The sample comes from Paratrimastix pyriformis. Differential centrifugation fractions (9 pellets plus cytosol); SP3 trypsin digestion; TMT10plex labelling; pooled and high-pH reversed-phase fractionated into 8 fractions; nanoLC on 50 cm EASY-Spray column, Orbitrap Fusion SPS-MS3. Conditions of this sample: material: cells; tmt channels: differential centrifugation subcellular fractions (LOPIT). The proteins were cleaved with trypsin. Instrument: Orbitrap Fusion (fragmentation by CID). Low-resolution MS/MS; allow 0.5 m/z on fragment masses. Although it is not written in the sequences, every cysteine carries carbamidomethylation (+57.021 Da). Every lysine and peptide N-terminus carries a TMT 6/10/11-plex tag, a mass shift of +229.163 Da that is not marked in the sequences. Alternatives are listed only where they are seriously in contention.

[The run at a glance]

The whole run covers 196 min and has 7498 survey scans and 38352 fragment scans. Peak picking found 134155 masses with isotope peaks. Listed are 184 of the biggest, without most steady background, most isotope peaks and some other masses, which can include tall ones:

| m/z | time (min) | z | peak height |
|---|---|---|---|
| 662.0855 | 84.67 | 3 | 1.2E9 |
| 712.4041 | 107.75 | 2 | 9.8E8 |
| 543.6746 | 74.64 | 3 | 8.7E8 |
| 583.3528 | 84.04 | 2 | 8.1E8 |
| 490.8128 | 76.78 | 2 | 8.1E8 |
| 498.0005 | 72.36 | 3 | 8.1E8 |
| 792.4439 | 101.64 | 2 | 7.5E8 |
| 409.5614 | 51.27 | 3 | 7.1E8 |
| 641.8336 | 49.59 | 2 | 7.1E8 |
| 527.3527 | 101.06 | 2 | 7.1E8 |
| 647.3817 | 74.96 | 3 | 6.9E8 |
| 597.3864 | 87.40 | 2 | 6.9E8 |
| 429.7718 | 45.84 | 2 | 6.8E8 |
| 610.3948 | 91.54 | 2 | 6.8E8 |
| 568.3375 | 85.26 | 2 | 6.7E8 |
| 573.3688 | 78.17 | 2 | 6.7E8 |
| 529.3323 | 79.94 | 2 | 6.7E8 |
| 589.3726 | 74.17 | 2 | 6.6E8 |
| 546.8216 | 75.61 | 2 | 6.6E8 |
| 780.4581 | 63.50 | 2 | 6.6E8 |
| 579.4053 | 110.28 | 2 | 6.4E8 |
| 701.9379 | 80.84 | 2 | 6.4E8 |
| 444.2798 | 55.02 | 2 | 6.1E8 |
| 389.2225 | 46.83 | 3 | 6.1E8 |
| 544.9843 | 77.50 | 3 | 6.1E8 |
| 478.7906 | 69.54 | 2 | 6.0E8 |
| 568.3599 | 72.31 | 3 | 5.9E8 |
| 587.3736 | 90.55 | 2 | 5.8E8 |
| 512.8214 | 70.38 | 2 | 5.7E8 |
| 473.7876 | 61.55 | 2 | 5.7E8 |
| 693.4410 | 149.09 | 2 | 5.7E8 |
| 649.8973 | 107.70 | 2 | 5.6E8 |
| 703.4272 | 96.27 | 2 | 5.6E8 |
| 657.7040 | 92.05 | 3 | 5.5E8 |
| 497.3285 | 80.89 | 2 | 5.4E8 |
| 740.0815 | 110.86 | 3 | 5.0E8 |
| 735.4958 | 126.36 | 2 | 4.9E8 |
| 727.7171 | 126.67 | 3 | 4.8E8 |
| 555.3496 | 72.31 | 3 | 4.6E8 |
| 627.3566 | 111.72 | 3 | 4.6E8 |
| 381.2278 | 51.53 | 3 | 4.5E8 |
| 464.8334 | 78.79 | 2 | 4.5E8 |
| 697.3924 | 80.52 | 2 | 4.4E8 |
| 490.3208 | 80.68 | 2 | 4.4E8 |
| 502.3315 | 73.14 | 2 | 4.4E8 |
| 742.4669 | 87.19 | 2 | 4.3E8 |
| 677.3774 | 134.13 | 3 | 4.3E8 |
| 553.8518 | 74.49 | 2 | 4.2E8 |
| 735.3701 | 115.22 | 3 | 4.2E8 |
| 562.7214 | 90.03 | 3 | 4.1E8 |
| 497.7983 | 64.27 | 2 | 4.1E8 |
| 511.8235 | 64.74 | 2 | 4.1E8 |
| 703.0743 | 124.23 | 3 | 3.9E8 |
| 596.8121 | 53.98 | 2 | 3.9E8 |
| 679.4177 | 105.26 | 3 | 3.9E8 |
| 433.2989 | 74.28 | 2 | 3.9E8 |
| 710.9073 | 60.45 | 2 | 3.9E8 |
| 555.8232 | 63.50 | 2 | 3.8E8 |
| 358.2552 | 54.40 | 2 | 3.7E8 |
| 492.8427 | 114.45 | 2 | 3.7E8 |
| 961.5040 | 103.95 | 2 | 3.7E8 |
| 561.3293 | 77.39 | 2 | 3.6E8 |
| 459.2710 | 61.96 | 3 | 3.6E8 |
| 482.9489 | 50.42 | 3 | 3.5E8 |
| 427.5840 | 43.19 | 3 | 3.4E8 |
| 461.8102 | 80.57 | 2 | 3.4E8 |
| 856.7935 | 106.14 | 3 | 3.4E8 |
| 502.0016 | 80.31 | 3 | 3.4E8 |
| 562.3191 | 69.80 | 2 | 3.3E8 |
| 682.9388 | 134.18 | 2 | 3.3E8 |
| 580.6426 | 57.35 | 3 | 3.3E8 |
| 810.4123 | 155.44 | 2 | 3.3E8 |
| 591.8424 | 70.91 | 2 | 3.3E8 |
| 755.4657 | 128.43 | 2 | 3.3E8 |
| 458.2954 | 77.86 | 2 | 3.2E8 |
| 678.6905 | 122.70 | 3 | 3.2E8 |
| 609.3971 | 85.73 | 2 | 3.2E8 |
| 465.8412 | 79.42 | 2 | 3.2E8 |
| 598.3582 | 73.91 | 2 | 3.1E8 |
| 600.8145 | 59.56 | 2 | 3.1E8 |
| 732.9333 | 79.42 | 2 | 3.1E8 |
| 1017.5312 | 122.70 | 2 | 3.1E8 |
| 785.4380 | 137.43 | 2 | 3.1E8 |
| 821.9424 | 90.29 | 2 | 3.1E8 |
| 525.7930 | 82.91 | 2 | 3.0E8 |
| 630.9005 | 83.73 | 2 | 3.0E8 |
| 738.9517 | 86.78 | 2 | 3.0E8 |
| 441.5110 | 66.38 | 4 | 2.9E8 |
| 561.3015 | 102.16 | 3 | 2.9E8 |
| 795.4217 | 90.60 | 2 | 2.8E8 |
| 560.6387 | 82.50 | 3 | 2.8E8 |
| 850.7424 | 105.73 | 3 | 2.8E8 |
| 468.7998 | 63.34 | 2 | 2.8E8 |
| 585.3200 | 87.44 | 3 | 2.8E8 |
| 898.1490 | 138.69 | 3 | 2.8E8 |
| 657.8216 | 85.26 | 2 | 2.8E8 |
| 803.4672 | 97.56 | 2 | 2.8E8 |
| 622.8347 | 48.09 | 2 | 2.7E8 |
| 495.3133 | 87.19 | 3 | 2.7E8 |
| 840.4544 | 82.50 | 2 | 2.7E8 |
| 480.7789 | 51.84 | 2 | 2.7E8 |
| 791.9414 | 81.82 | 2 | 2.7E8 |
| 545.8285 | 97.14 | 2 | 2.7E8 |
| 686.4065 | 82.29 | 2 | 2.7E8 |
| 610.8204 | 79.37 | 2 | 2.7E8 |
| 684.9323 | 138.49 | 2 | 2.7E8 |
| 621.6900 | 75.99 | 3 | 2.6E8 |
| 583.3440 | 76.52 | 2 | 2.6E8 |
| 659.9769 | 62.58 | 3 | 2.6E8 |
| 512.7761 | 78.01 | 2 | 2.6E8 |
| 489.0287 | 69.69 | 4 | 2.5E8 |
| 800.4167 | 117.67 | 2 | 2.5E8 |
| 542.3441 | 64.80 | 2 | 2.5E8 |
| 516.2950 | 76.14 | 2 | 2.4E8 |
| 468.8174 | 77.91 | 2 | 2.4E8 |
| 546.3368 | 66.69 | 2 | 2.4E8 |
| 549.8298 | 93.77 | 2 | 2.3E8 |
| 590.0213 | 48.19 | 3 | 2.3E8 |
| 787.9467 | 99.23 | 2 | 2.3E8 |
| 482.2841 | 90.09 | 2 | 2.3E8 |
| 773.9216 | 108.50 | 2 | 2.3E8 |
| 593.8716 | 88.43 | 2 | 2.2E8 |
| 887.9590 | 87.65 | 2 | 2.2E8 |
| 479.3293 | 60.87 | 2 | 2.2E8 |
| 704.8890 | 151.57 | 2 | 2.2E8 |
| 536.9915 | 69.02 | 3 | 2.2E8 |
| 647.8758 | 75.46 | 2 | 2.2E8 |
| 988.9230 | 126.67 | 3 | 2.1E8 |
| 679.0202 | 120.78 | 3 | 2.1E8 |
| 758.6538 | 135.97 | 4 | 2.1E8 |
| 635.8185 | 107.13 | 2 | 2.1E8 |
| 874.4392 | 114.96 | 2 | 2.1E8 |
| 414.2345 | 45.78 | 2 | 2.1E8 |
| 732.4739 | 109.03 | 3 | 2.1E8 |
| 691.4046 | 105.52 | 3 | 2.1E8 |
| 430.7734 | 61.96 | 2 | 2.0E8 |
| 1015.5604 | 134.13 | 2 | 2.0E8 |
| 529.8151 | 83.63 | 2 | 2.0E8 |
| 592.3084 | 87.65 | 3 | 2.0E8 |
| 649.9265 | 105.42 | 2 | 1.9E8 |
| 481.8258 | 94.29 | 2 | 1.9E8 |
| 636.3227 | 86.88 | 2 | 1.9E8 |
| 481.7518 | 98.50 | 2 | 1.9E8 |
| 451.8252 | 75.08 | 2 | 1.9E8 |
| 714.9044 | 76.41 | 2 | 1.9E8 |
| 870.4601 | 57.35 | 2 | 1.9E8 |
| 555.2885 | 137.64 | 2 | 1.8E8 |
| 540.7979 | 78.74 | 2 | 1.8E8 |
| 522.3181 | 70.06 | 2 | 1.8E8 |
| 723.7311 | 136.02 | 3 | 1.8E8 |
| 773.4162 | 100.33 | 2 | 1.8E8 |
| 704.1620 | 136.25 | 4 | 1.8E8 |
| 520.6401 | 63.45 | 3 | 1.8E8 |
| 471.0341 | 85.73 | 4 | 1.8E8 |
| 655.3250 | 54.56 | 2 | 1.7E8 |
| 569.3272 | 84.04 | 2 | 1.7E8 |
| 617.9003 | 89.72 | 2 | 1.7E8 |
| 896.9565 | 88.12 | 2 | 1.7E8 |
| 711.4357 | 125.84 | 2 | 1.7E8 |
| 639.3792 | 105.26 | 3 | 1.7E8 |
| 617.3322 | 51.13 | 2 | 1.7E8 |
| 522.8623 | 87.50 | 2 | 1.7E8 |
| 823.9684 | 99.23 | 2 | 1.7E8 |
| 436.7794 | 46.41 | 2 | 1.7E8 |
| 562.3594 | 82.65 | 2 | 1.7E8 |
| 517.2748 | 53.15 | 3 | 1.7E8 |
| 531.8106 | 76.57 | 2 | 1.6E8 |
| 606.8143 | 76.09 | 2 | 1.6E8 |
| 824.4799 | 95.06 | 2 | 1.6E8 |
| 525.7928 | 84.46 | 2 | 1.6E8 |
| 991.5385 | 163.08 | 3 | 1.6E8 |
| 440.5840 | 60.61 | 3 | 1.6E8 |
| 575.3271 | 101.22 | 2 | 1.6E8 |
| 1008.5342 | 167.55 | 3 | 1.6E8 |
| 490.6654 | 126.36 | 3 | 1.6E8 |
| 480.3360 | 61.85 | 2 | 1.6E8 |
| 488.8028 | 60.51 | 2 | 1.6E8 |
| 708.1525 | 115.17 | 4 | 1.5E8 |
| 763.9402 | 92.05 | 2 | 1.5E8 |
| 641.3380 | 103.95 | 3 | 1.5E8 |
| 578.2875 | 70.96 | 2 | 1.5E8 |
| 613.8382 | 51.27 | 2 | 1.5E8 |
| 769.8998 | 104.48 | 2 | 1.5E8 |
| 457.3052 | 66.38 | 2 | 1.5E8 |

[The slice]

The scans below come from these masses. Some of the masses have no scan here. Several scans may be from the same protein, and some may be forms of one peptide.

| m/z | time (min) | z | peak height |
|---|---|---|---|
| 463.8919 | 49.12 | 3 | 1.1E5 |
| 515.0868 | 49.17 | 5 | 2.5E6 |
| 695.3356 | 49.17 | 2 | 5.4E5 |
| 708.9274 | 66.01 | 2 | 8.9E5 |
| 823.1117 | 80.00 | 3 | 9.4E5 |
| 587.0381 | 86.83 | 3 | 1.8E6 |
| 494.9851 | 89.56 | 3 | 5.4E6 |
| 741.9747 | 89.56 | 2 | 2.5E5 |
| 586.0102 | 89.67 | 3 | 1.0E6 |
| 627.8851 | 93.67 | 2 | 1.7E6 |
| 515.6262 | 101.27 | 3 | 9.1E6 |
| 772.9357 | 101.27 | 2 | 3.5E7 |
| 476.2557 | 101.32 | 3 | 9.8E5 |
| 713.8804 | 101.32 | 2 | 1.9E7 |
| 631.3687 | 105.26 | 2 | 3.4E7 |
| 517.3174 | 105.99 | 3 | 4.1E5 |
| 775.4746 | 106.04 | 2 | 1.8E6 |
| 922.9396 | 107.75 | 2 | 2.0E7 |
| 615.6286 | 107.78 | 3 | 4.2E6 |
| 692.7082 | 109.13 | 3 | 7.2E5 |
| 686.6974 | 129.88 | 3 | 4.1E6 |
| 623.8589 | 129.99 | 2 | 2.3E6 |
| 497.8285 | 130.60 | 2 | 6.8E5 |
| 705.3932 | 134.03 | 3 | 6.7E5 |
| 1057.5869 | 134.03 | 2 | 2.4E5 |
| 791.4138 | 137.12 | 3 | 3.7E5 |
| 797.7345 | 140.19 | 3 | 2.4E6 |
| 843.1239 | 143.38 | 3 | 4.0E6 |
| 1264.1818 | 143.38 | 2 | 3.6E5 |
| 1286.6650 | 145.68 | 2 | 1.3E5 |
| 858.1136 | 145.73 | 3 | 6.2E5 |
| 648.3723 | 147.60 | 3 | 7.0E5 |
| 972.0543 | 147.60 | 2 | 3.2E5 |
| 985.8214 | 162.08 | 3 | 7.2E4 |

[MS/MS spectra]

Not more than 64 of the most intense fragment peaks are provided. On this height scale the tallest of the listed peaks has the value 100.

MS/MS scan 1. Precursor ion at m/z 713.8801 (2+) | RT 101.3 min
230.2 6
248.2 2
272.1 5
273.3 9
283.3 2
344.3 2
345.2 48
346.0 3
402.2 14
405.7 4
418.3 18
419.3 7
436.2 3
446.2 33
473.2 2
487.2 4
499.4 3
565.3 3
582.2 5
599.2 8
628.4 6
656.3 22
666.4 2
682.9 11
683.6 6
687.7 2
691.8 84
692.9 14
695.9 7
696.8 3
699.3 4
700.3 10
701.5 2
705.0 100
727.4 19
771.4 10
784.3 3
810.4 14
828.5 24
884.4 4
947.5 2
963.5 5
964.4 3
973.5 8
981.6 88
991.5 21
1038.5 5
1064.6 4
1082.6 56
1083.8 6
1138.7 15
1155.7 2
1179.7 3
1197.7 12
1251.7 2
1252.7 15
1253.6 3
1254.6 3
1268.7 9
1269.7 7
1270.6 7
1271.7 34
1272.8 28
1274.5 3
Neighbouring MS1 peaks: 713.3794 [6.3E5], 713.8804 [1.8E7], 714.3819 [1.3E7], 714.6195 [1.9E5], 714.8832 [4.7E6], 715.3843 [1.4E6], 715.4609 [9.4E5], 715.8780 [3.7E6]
Assignment: DTPLATYFNR [0.99]
Assignments:
272.1  y2-NH3
345.2  b1
418.3  a2 or y3-H2O
436.2  y3
446.2  b2
582.2  y4-NH3
599.2  y4
628.4  a4
656.3  b4
700.3  y5
701.5  y5+i
705.0  parent-H2O^2
727.4  b5
771.4  y6
810.4  b6-H2O
828.5  b6
884.4  y7
973.5  b7-H2O
981.6  y8
991.5  b7
1064.6  y9-H2O
1082.6  y9
1083.8  y9+i
1138.7  b8
1252.7  b9
1253.6  b9+i

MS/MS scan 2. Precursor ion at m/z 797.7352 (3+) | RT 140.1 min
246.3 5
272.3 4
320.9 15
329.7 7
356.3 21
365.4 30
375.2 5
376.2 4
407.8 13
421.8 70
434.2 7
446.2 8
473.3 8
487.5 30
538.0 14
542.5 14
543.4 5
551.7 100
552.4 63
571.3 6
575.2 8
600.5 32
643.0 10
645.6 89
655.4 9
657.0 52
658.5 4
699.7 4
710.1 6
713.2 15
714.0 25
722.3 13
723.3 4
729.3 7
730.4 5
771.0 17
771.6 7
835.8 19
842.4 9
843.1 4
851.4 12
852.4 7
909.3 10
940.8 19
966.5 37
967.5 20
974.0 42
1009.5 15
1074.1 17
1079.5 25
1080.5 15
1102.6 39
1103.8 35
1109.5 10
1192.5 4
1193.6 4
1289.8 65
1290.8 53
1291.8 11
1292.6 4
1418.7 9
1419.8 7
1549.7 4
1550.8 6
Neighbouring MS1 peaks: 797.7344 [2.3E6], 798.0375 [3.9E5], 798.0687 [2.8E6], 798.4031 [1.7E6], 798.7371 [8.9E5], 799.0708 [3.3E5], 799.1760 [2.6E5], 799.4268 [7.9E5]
Assignment: GFHSALMEPILDEFEAEAR [0.99]
Assignments:
246.3  y2
320.9  b4-H2O^2
329.7  b4^2
365.4  b5^2
375.2  y3
421.8  b6^2
434.2  b2
446.2  y4
487.5  b7^2
551.7  b8^2
571.3  b3
575.2  y5
600.5  b9^2
645.6  y11^2
657.0  b10^2
658.5  b4
710.1  y12^2
713.2  b11^2
722.3  y6
723.3  y6+i
729.3  b5
771.0  b12^2
835.8  b13^2
842.4  b6
851.4  y7
852.4  y7+i
909.3  b14^2
966.5  y8
967.5  y8+i
974.0  b15^2
1079.5  y9
1080.5  y9+i
1102.6  b8
1109.5  b18^2
1192.5  y10
1193.6  y10+i
1289.8  y11
1290.8  y11+i
1418.7  y12
1419.8  y12+i
1549.7  y13

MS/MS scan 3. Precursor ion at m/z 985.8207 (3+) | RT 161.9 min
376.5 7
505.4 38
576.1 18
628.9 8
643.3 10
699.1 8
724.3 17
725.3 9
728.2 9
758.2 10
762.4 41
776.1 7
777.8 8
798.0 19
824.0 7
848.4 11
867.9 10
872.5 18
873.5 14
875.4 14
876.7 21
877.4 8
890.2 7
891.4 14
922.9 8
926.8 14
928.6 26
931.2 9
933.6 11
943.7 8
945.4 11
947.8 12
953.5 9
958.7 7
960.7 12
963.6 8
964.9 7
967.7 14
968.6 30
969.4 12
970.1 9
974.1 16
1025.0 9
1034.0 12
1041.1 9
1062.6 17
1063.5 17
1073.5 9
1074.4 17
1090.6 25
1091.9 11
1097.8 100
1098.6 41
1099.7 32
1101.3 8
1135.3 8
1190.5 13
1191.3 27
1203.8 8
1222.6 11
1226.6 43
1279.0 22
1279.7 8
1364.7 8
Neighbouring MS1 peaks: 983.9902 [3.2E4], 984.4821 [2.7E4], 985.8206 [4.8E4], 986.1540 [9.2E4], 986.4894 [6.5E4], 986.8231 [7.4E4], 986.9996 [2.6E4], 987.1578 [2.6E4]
Assignment: FQQCGLVCGPAFSALSQIWASQDR [0.90]
Assignments:
505.4  b2 or y4
762.4  y6
798.0  b12^2
867.9  y16^2 or b14-H2O^2
875.4  y7
933.6  b15^2
947.8  y17^2
963.6  b6
1041.1  b17^2
1062.6  b7
1090.6  y9
1097.8  b18^2
1203.8  y10
1222.6  b8

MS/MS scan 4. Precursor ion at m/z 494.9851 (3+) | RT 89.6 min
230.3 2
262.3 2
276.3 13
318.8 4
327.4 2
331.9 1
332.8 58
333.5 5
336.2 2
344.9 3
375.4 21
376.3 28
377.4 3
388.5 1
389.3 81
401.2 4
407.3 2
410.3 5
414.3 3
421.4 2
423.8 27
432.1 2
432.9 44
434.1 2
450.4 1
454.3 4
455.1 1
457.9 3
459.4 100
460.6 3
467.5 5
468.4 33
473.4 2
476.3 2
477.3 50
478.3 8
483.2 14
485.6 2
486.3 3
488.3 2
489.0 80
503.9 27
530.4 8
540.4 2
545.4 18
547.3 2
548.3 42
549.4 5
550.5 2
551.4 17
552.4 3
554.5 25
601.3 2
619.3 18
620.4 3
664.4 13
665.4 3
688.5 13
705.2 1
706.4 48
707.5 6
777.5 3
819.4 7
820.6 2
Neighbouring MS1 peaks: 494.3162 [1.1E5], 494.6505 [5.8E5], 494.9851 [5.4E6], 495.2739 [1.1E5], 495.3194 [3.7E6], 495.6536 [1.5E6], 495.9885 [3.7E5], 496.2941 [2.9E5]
Assignment: LAHLISAATK [0.99]
Assignments:
276.3  b3^2
332.8  b4^2
376.3  y1
377.4  y1+i
389.3  b5^2
410.3  y6^2
414.3  b2
423.8  b6-H2O^2
432.9  b6^2
459.4  b7-H2O^2
468.4  b7^2
477.3  y2
478.3  y2+i
489.0  parent-H2O^3
503.9  b8^2
530.4  y3-H2O
545.4  b9-H2O^2
548.3  y3
549.4  y3+i
551.4  b3
552.4  b3+i
554.5  b9^2
601.3  y4-H2O
619.3  y4
620.4  y4+i
664.4  b4
665.4  b4+i
706.4  y5
707.5  y5+i
777.5  b5
819.4  y6
820.6  y6+i

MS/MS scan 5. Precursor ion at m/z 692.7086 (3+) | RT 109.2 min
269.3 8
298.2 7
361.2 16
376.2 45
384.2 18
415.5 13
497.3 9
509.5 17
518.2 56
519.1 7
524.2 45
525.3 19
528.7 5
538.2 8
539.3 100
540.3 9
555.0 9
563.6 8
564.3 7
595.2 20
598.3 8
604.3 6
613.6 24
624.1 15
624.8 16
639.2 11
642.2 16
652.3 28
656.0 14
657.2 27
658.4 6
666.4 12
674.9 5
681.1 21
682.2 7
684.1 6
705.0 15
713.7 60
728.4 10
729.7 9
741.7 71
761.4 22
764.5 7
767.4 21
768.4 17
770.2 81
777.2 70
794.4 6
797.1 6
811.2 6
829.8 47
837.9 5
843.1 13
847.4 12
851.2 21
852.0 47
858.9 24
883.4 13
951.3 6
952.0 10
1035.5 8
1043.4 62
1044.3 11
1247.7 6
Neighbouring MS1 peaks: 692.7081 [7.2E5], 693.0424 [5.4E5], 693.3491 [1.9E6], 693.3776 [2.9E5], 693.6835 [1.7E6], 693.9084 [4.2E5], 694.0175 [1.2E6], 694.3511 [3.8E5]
Assignment: VTGAVATPAEVGQAAYWR [0.99]
Assignments:
298.2  y4^2
361.2  y2
524.2  y3
525.3  y3+i
555.0  b10-H2O^2
563.6  b10^2
595.2  y4
604.3  b11-H2O^2
613.6  b11^2
624.8  y11^2
639.2  b5-H2O
642.2  b12^2
657.2  b5
658.4  b5+i
666.4  y5
674.9  y12^2
728.4  b6
741.7  b14^2
777.2  b15^2
794.4  y6
851.2  y7
858.9  b16^2
1247.7  y11

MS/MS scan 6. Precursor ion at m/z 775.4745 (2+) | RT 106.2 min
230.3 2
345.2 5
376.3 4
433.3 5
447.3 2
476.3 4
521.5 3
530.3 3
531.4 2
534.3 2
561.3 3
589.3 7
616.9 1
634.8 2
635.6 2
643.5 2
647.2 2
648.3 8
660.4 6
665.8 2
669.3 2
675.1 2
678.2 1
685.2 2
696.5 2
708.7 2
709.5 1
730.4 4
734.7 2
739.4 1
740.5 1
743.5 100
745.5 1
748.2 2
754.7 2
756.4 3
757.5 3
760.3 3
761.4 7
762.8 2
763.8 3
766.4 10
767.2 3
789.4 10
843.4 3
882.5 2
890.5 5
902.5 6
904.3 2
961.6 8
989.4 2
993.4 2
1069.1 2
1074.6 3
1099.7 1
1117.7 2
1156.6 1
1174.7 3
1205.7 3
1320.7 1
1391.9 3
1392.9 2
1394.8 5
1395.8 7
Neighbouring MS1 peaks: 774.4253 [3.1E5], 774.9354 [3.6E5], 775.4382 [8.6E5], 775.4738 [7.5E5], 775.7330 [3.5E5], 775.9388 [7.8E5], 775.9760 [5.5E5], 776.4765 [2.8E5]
Assignment: ATQLLM[Oxidation]LSAK [0.90]
Assignments:
376.3  y1
530.3  b3
756.4  b5
766.4  parent-H2O^2
890.5  y6-NH3
1174.7  b9

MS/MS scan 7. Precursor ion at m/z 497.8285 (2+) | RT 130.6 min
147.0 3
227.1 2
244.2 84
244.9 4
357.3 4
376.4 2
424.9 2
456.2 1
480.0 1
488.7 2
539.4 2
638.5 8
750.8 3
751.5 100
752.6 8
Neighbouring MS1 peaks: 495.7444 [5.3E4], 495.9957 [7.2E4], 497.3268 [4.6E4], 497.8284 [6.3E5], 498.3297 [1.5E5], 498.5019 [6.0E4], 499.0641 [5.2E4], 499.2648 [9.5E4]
Assignment: VPIVIPQ [0.98]
Assignments:
147.0  y1
227.1  y2-NH3
244.2  y2
357.3  y3
539.4  b3
638.5  b4
751.5  b5
752.6  b5+i

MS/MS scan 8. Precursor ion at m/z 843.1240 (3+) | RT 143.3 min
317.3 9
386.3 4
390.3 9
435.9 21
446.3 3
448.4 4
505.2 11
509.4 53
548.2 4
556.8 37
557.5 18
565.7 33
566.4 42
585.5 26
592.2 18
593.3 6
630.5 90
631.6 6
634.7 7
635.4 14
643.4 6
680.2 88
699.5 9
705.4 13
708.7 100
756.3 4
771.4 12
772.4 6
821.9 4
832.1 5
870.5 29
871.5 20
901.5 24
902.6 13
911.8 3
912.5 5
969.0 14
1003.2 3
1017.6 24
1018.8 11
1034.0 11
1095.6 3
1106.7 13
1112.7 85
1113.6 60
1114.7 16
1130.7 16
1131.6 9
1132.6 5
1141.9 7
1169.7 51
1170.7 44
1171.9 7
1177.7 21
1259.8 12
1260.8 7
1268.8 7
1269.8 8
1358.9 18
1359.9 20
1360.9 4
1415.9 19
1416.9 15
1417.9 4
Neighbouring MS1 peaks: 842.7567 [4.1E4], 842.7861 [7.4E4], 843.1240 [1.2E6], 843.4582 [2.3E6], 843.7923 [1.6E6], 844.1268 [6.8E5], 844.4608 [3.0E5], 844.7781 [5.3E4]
Assignment: EQGVQVFIEVGPNPVLSGMAAR [0.99]
Assignments:
317.3  y3
386.3  b5^2
435.9  b6^2
448.4  y4
505.2  y5
509.4  b7^2
556.8  y11^2
585.5  y12^2
592.2  y6
593.3  y6+i
630.5  b9^2
643.4  b4
680.2  b10^2
699.5  y14^2 or b11-H2O^2
705.4  y7
708.7  b11^2
756.3  y15^2
771.4  b5
772.4  b5+i
870.5  b6
871.5  b6+i
901.5  y9
902.6  y9+i
969.0  b16^2
1003.2  b17-H2O^2
1017.6  b7
1018.8  b7+i
1095.6  y11-NH3
1112.7  y11
1113.6  y11+i
1130.7  b8
1131.6  b8+i
1141.9  b20^2
1169.7  y12
1170.7  y12+i
1259.8  b9
1260.8  b9+i
1268.8  y13
1358.9  b10
1415.9  b11
1416.9  b11+i

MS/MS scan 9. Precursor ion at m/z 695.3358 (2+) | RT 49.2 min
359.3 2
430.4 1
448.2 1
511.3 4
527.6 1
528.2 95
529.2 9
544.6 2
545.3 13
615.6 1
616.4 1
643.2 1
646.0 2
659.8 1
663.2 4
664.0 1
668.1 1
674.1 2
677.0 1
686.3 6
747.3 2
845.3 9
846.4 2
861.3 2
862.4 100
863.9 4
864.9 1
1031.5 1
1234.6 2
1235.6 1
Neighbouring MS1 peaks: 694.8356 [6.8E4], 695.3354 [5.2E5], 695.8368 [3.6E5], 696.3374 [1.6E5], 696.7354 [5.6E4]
Assignment: EADAMDPQQR [0.99]
Assignments:
511.3  y4-NH3
528.2  y4
529.2  y4+i
545.3  b3
686.3  parent-H2O^2
845.3  y7
846.4  y7+i
862.4  b6

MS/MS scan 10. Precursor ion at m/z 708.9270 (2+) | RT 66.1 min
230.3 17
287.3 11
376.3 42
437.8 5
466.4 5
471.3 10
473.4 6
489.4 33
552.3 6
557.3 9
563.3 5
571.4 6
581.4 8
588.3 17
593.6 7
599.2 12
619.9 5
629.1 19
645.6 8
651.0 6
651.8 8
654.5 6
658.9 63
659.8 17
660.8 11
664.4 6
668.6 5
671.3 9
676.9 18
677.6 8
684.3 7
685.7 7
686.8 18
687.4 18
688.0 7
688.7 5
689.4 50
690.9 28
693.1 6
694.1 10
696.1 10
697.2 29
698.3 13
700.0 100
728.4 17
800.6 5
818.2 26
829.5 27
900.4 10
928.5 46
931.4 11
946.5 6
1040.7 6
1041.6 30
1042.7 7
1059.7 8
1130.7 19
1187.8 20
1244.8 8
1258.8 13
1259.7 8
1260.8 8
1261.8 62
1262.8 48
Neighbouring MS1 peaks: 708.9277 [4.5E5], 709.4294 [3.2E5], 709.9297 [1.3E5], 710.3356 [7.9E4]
Assignment: GPSQETVIK [0.99]
Assignments:
287.3  b1
376.3  y1
471.3  b3
489.4  y2
581.4  b4-H2O
588.3  y3
599.2  b4
689.4  y4
700.0  parent-H2O^2
728.4  b5
800.6  y5-H2O
829.5  b6
928.5  b7
946.5  y6
1041.6  b8
1042.7  b8+i
1130.7  y8

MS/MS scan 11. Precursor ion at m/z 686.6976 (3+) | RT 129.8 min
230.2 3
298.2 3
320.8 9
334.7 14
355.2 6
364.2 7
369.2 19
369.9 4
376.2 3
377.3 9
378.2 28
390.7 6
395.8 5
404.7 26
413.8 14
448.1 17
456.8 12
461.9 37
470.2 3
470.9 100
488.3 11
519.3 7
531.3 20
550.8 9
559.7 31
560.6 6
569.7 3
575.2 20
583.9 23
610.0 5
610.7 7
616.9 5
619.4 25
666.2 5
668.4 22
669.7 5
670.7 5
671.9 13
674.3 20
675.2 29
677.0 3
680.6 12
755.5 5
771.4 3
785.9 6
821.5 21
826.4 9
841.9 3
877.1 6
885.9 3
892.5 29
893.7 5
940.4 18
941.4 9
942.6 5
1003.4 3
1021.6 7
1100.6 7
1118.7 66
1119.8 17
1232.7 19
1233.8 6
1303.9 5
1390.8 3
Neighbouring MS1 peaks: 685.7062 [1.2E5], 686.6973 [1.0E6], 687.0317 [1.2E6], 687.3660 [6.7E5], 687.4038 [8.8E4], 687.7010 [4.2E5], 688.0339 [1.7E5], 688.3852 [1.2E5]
Assignment: FPGHSANPEAFWSLLR [0.99]
Assignments:
334.7  b4^2
377.3  b1
378.2  b5^2
413.8  b6^2
461.9  b7-H2O^2
470.9  b7^2
488.3  y4
519.3  b8^2
531.3  b3
550.8  y9-H2O^2
559.7  y9^2
583.9  b9^2
616.9  y10^2
619.4  b10^2
668.4  b4
674.3  y5
755.5  b5
785.9  b12^2
821.5  y6
826.4  b6
841.9  y15^2
877.1  b14-H2O^2
885.9  b14^2
892.5  y7
940.4  b7
941.4  b7+i
1021.6  y8
1100.6  y9-H2O
1118.7  y9
1119.8  y9+i
1232.7  y10
1233.8  y10+i
1390.8  y12

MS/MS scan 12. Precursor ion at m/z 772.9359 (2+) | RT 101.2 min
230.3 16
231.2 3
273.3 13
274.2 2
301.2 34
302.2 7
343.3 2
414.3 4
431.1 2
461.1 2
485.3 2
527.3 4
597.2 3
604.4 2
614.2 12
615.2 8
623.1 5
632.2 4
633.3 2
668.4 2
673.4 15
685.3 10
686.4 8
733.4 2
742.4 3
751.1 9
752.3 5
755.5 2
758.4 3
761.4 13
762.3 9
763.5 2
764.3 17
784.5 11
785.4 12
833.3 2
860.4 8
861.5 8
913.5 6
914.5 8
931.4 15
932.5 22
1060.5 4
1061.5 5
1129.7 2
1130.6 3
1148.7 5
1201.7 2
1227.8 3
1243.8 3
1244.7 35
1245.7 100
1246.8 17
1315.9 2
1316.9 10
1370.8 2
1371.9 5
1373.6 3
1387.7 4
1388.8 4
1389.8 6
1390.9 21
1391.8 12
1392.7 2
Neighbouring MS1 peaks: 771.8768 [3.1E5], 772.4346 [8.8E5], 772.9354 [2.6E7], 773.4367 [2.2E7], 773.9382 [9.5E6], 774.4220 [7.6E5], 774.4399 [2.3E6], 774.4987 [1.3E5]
Assignment: APSFEVAPTLGAR [0.99]
Assignments:
273.3  a1
301.2  b1
485.3  b3
597.2  y6-NH3
604.4  a4
614.2  y6 or b4-H2O
623.1  y12^2
632.2  b4
633.3  b4+i
668.4  y7-NH3
685.3  y7
733.4  a5
761.4  b5
784.5  y8
860.4  b6
931.4  b7
1060.5  y10
1130.6  y11-NH3
1244.7  y12
1370.8  b12

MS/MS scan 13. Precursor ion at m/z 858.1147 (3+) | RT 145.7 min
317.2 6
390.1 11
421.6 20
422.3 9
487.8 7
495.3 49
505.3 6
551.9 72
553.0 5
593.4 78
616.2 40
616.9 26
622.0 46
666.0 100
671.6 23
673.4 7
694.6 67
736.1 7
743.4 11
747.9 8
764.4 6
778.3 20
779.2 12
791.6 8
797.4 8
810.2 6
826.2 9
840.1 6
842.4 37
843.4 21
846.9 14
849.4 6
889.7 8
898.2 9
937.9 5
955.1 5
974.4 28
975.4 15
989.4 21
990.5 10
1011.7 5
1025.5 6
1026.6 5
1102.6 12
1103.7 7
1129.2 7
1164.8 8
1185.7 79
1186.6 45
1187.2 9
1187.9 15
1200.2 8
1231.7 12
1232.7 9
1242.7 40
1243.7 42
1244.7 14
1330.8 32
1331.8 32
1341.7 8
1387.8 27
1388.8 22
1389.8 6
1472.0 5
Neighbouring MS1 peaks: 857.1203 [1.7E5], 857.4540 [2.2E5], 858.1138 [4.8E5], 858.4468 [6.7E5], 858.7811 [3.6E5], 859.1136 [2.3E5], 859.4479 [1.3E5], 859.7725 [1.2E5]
Assignment: DNGVQVFIEVGPNPVLCGMAAR [0.99]
Assignments:
487.8  y9^2
495.3  b7^2
505.3  y5
551.9  b8^2
593.4  y11^2
622.0  y12^2
666.0  b10^2
671.6  y13^2
694.6  b11^2
736.1  y14^2
743.4  b5
778.3  y7
779.2  y7+i
842.4  b6
843.4  b6+i
898.2  b15^2
974.4  y9
975.4  y9+i
989.4  b7
990.5  b7+i
1025.5  b17-H2O^2
1102.6  b8
1103.7  b8+i
1185.7  y11
1186.6  y11+i
1231.7  b9
1232.7  b9+i
1242.7  y12
1330.8  b10
1331.8  b10+i
1341.7  y13
1387.8  b11
1388.8  b11+i

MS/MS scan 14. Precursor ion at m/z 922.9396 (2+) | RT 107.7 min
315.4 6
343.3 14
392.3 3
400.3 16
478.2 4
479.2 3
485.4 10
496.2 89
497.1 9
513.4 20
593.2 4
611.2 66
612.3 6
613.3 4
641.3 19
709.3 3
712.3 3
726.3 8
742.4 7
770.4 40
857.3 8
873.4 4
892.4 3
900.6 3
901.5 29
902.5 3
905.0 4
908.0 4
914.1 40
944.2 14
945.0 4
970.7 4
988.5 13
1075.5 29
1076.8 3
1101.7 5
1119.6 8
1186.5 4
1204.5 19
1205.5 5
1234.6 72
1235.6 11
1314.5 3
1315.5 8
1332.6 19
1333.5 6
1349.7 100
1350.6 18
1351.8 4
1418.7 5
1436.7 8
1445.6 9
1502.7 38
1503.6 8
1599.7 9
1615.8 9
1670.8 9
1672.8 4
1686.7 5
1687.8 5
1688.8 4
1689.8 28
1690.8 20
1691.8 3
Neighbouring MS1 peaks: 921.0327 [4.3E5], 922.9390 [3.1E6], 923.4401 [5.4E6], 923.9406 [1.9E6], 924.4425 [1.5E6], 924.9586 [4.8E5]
Assignment: LGLQEMSMDDSYAR [0.99]
Assignments:
315.4  a1
343.3  b1
392.3  y3-NH3
400.3  b2
478.2  y4-H2O
485.4  a3
496.2  y4
497.1  y4+i
513.4  b3
593.2  y5-H2O
611.2  y5
612.3  y5+i
641.3  b4
709.3  y6-NH3
726.3  y6
770.4  b5
857.3  y7
873.4  a6
901.5  b6
902.5  b6+i
914.1  parent-H2O^2
944.2  y8
945.0  y8+i
970.7  b7-H2O
988.5  b7
1075.5  y9
1101.7  b8-H2O
1119.6  b8
1186.5  y10-H2O
1204.5  y10
1205.5  y10+i
1234.6  b9
1235.6  b9+i
1314.5  y11-H2O
1315.5  y11-NH3
1332.6  y11 or b10-NH3
1349.7  b10
1350.6  b10+i
1418.7  b11-H2O
1436.7  b11
1445.6  y12
1502.7  y13
1503.6  y13+i
1599.7  b12
1670.8  b13

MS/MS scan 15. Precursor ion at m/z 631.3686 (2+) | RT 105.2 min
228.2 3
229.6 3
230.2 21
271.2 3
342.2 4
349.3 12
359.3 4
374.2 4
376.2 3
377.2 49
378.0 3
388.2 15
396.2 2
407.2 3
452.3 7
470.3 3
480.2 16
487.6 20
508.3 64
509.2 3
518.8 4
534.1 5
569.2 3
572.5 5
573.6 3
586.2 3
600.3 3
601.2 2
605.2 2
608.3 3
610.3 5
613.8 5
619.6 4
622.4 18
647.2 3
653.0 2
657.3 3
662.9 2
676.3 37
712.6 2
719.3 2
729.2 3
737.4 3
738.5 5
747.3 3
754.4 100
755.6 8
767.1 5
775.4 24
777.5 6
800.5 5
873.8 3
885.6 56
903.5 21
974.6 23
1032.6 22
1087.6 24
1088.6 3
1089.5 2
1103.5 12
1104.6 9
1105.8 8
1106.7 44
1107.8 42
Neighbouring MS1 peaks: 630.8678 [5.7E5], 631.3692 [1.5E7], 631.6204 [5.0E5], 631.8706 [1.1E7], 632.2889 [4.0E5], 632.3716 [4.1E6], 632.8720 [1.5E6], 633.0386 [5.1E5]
Assignment: FMPAVQALR [0.99]
Assignments:
271.2  y2-NH3
342.2  y3-NH3
349.3  a1
359.3  y3
377.2  b1
470.3  y4-NH3
480.2  a2
508.3  b2
509.2  b2+i
605.2  b3
622.4  parent-H2O^2
657.3  y6
676.3  b4
737.4  y7-NH3
754.4  y7
775.4  b5
885.6  y8
903.5  b6
974.6  b7
1087.6  b8
1088.6  b8+i

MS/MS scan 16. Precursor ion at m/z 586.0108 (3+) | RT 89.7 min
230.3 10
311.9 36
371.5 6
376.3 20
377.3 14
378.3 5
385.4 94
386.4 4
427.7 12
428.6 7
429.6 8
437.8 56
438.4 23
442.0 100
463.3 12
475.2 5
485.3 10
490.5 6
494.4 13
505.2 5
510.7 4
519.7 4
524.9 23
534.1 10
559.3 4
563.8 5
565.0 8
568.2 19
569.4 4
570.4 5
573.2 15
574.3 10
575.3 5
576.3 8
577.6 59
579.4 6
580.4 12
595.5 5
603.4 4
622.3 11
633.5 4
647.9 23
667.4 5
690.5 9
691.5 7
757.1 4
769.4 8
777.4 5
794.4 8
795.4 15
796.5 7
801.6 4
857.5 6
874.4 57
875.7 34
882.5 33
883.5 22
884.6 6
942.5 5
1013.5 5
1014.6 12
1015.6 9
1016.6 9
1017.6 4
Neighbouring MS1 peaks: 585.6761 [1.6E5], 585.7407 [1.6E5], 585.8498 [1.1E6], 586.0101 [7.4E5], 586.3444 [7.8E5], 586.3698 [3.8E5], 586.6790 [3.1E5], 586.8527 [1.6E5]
Assignment: SPAHFLPSLNSK [0.99]
Assignments:
311.9  b4^2
376.3  y1
385.4  b5^2
437.8  y6^2
442.0  b6^2
463.3  y2
485.3  b3
490.5  b7^2
494.4  y7^2
524.9  b8-H2O^2
534.1  b8^2
568.2  y8^2
622.3  b4
647.9  b10^2
690.5  y4
769.4  b5
777.4  y5
857.5  y6-NH3
874.4  y6
882.5  b6
883.5  b6+i

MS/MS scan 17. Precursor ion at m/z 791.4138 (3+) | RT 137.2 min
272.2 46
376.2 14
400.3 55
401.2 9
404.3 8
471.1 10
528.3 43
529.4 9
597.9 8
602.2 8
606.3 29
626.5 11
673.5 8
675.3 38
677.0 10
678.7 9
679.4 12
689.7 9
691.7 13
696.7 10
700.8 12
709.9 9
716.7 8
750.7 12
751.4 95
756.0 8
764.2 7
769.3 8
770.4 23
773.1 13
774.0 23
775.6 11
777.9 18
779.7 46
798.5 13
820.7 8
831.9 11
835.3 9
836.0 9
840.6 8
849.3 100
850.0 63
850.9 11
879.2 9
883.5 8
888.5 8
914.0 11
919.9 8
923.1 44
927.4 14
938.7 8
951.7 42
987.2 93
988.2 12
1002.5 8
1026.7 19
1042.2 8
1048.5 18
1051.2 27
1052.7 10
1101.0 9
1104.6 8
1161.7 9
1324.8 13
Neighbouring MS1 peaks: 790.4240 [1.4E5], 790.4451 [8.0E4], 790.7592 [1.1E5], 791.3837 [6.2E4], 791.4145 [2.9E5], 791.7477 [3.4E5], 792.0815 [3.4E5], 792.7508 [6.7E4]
Assignment: SLGDPVEVNALCNVFGAQPR [0.99]
Assignments:
272.2  y2
400.3  y3
401.2  y3+i
528.3  y5
529.4  y5+i
602.2  b4
606.3  b10^2
675.3  y6
798.5  b6
840.6  b14-H2O^2
849.3  b14^2
888.5  y8
914.0  b15-H2O^2
923.1  b15^2
927.4  b7
951.7  b16^2
987.2  b17^2
1026.7  b8
1042.2  b18-H2O^2
1048.5  y9
1051.2  b18^2
1161.7  y10
1324.8  b11

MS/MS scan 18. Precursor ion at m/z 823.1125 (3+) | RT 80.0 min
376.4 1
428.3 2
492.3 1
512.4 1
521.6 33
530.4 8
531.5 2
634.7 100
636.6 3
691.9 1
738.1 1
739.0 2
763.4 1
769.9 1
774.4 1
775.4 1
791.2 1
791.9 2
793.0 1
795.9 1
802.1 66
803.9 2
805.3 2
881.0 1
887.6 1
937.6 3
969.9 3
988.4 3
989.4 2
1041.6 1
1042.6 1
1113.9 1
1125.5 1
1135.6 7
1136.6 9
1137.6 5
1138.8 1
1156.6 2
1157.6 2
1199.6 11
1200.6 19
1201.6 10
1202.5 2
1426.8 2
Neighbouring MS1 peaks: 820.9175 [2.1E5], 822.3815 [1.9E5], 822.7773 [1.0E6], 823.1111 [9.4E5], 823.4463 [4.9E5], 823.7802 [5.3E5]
Assignment: M[Oxidation]DLTTNYDPEPGKPGK isolated at M+1 [0.99]
Assignments:
521.6  y6^2
530.4  y3
531.5  y3+i
634.7  y8^2
988.4  y14^2
1199.6  b8

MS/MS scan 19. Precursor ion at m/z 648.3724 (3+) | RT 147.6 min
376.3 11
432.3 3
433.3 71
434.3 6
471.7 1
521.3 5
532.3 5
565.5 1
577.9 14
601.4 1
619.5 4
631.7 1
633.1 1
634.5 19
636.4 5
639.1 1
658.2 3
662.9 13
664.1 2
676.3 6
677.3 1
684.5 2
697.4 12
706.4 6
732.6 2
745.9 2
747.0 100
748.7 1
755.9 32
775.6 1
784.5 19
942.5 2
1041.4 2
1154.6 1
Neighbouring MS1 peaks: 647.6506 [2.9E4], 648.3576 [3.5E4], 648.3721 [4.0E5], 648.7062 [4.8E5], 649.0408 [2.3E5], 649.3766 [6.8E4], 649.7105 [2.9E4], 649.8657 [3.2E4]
Assignment: NPADWEVLLGSVGK [0.99]
Assignments:
376.3  y1
433.3  y2
434.3  y2+i
521.3  b7^2
532.3  y3
577.9  b8^2
619.5  y4
634.5  b9^2
662.9  b10^2
676.3  y5
677.3  y5+i
697.4  b11-H2O^2
706.4  b11^2
747.0  b12-H2O^2
755.9  b12^2
784.5  b13^2
1154.6  b8

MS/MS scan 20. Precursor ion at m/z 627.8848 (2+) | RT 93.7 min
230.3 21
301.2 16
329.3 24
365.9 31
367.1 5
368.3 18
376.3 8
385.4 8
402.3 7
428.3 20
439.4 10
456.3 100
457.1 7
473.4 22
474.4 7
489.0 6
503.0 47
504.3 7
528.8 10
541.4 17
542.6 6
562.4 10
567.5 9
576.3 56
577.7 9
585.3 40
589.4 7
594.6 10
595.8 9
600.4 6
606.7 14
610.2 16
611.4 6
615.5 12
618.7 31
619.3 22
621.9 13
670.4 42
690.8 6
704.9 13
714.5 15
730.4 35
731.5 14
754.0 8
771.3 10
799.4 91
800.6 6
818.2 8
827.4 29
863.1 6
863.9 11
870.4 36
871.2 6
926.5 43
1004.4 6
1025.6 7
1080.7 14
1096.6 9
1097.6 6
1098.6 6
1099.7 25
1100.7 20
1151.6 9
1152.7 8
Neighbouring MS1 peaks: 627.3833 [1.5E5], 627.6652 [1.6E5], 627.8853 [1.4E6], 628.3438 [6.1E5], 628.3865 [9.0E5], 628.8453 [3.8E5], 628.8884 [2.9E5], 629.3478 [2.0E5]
Assignment: VVLEEAPLR [0.99]
Assignments:
301.2  a1
329.3  b1
368.3  y3-NH3
385.4  y3
428.3  b2
456.3  y4
541.4  b3
542.6  b3+i
585.3  y5
618.7  parent-H2O^2
670.4  b4
714.5  y6
799.4  b5
827.4  y7
870.4  b6
926.5  y8
1080.7  b8

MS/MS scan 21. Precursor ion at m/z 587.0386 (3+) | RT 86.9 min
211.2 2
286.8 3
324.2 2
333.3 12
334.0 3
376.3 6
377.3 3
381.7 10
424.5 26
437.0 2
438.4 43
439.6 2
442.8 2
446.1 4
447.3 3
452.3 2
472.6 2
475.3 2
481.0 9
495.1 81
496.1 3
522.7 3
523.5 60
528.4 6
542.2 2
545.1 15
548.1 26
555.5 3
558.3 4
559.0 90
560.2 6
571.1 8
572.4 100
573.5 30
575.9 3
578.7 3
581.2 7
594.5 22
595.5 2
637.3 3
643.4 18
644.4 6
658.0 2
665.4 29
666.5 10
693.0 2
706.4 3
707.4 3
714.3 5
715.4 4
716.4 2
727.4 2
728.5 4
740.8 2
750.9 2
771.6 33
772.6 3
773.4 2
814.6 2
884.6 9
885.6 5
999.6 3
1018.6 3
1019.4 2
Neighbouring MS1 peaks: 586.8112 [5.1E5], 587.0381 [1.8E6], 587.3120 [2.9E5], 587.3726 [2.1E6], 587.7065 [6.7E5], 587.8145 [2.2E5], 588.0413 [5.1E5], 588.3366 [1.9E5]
Assignment: GGLAHPLLGAAPVK [0.99]
Assignments:
286.8  y3^2
333.3  b5^2
376.3  y1
381.7  b6^2
438.4  b7^2
475.3  y2
495.1  b8^2
523.5  b9^2
528.4  b4
548.1  y9^2
559.0  b10^2
572.4  y3
573.5  y3+i
594.5  b11^2
643.4  y4
644.4  y4+i
665.4  b5
666.5  b5+i
714.3  y5
771.6  y6
772.6  y6+i
884.6  y7
885.6  y7+i

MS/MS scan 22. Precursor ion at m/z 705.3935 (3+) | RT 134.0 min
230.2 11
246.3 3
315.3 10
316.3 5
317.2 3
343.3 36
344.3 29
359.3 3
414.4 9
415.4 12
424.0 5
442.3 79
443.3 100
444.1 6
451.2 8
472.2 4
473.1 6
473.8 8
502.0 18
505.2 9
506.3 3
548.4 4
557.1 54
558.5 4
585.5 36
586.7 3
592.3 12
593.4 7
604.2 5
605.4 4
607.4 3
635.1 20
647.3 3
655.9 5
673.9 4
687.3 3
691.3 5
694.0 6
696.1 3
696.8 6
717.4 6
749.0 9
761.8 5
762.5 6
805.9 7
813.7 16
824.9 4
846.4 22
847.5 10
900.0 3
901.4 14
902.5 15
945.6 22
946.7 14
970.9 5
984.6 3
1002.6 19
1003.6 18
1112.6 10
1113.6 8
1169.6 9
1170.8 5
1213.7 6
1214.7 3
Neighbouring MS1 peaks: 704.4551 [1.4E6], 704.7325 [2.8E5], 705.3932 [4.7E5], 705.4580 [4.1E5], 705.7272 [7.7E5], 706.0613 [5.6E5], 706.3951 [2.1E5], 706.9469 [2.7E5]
Against scan 8, the neutral mass is about 413.19 Da lighter. Shared peaks include that scan's y5, y6, y9, y11, y11^2, y12 and y12^2. Moved by the same mass: scan 8's b7 to 604.2 (b3 here), b8 to 717.4 (b4 here), b9 to 846.4 (b5 here), b10 to 945.6 (b6 here), b11 to 1002.6 (b7 here).
Assignment: QVFIEVGPNPVLSGMAAR [0.99]
Assignments:
246.3  y2
442.3  y9-H2O^2
451.2  y9^2
502.0  b7^2
505.2  y5
506.3  y5+i
557.1  y11^2
585.5  y12^2
592.3  y6
604.2  b3
607.4  b9^2
635.1  y13^2
655.9  b10^2
687.3  y7-H2O
717.4  b4
824.9  b14-H2O^2
846.4  b5
847.5  b5+i
901.4  y9
945.6  b6
946.7  b6+i
984.6  b7-H2O
1002.6  b7
1112.6  y11
1113.6  y11+i
1169.6  y12
1170.8  y12+i
1213.7  b9
1214.7  b9+i

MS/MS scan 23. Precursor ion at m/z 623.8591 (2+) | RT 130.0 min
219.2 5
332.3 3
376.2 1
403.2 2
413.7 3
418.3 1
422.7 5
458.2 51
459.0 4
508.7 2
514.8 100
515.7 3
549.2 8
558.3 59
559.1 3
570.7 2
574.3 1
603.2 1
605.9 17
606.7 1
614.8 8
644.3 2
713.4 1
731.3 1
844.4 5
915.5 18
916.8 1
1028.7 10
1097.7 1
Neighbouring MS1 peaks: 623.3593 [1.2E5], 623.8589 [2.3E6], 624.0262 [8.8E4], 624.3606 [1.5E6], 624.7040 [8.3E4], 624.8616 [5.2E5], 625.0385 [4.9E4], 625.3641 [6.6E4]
Assignment: STPESLAISL [0.90]
Assignments:
219.2  y2
332.3  y3
403.2  y4
614.8  parent-H2O^2
644.3  b4
713.4  b5-H2O
731.3  b5
844.4  b6
915.5  b7
1028.7  b8

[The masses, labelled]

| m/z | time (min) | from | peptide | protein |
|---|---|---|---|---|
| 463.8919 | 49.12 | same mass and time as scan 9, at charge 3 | EADAMDPQQR | Narbonolide/10-deoxymethynolide synthase PikA1 (A0ABQ8U9J5) |
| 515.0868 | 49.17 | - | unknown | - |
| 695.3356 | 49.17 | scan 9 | EADAMDPQQR | Narbonolide/10-deoxymethynolide synthase PikA1 (A0ABQ8U9J5) |
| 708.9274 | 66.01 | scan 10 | GPSQETVIK | Narbonolide/10-deoxymethynolide synthase PikA1 (A0ABQ8U9J5) |
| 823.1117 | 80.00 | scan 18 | M[Oxidation]DLTTNYDPEPGKPGK isolated at M+1 | Narbonolide/10-deoxymethynolide synthase PikA1 (A0ABQ8U9J5) |
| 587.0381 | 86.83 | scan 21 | GGLAHPLLGAAPVK | Narbonolide/10-deoxymethynolide synthase PikA1 (A0ABQ8U9J5) |
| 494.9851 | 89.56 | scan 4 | LAHLISAATK | Narbonolide/10-deoxymethynolide synthase PikA1 (A0ABQ8U9J5) |
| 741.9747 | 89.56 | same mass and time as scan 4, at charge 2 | LAHLISAATK | Narbonolide/10-deoxymethynolide synthase PikA1 (A0ABQ8U9J5) |
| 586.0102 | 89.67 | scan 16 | SPAHFLPSLNSK | Narbonolide/10-deoxymethynolide synthase PikA1 (A0ABQ8U9J5) |
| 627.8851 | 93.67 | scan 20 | VVLEEAPLR | Narbonolide/10-deoxymethynolide synthase PikA1 (A0ABQ8U9J5) |
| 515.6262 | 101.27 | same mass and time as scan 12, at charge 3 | APSFEVAPTLGAR | Narbonolide/10-deoxymethynolide synthase PikA1 (A0ABQ8U9J5) |
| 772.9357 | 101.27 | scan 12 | APSFEVAPTLGAR | Narbonolide/10-deoxymethynolide synthase PikA1 (A0ABQ8U9J5) |
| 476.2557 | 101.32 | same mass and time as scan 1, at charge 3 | DTPLATYFNR | Narbonolide/10-deoxymethynolide synthase PikA1 (A0ABQ8U9J5) |
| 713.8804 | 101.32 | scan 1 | DTPLATYFNR | Narbonolide/10-deoxymethynolide synthase PikA1 (A0ABQ8U9J5) |
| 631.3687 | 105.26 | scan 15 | FMPAVQALR | Narbonolide/10-deoxymethynolide synthase PikA1 (A0ABQ8U9J5) |
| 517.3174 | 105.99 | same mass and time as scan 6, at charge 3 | ATQLLM[Oxidation]LSAK | Narbonolide/10-deoxymethynolide synthase PikA1 (A0ABQ8U9J5) |
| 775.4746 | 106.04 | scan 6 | ATQLLM[Oxidation]LSAK | Narbonolide/10-deoxymethynolide synthase PikA1 (A0ABQ8U9J5) |
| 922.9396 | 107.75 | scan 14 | LGLQEMSMDDSYAR | Narbonolide/10-deoxymethynolide synthase PikA1 (A0ABQ8U9J5) |
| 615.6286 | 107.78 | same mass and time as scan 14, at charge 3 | LGLQEMSMDDSYAR | Narbonolide/10-deoxymethynolide synthase PikA1 (A0ABQ8U9J5) |
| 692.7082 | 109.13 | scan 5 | VTGAVATPAEVGQAAYWR | Narbonolide/10-deoxymethynolide synthase PikA1 (A0ABQ8U9J5) |
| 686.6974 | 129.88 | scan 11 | FPGHSANPEAFWSLLR | Narbonolide/10-deoxymethynolide synthase PikA1 (A0ABQ8U9J5) |
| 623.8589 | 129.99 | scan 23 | STPESLAISL | Narbonolide/10-deoxymethynolide synthase PikA1 (A0ABQ8U9J5) |
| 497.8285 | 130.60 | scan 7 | VPIVIPQ | Narbonolide/10-deoxymethynolide synthase PikA1 (A0ABQ8U9J5) |
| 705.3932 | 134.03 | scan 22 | QVFIEVGPNPVLSGMAAR | Narbonolide/10-deoxymethynolide synthase PikA1 (A0ABQ8U9J5) |
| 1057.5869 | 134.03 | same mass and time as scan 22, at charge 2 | QVFIEVGPNPVLSGMAAR | Narbonolide/10-deoxymethynolide synthase PikA1 (A0ABQ8U9J5) |
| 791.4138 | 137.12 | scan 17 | SLGDPVEVNALCNVFGAQPR | Narbonolide/10-deoxymethynolide synthase PikA1 (A0ABQ8U9J5) |
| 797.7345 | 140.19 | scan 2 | GFHSALMEPILDEFEAEAR | Narbonolide/10-deoxymethynolide synthase PikA1 (A0ABQ8U9J5) |
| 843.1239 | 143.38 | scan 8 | EQGVQVFIEVGPNPVLSGMAAR | Narbonolide/10-deoxymethynolide synthase PikA1 (A0ABQ8U9J5) |
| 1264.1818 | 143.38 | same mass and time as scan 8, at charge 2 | EQGVQVFIEVGPNPVLSGMAAR | Narbonolide/10-deoxymethynolide synthase PikA1 (A0ABQ8U9J5) |
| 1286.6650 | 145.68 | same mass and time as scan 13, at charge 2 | DNGVQVFIEVGPNPVLCGMAAR | Narbonolide/10-deoxymethynolide synthase PikA1 (A0ABQ8U9J5) |
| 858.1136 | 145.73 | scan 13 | DNGVQVFIEVGPNPVLCGMAAR | Narbonolide/10-deoxymethynolide synthase PikA1 (A0ABQ8U9J5) |
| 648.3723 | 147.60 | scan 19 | NPADWEVLLGSVGK | Narbonolide/10-deoxymethynolide synthase PikA1 (A0ABQ8U9J5) |
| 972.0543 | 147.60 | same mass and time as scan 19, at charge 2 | NPADWEVLLGSVGK | Narbonolide/10-deoxymethynolide synthase PikA1 (A0ABQ8U9J5) |
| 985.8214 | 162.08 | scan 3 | FQQCGLVCGPAFSALSQIWASQDR | Narbonolide/10-deoxymethynolide synthase PikA1 (A0ABQ8U9J5) |

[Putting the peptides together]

- Scans 1, 2, 3, 4, 5, 6, 7, 8, 9, 10, 11, 12, 13, 14, 15, 16, 17, 18, 19, 20, 21, 22 and 23: 23 peptides of Narbonolide/10-deoxymethynolide synthase PikA1 (PAPYR_8948, A0ABQ8U9J5). These scans cover residues 8707-8724, 8742-8763, 8987-9010, 9291-9306, 9320-9335, 9361-9370, 9560-9568, 9592-9611, 9667-9673, 9703-9711, 9725-9734, 10025-10043, 10093-10123, 10130-10155, 10198-10211, 10353-10366, 10473-10482, 10757-10766, 10966-10978 and 11010-11019 of its 17079 residues.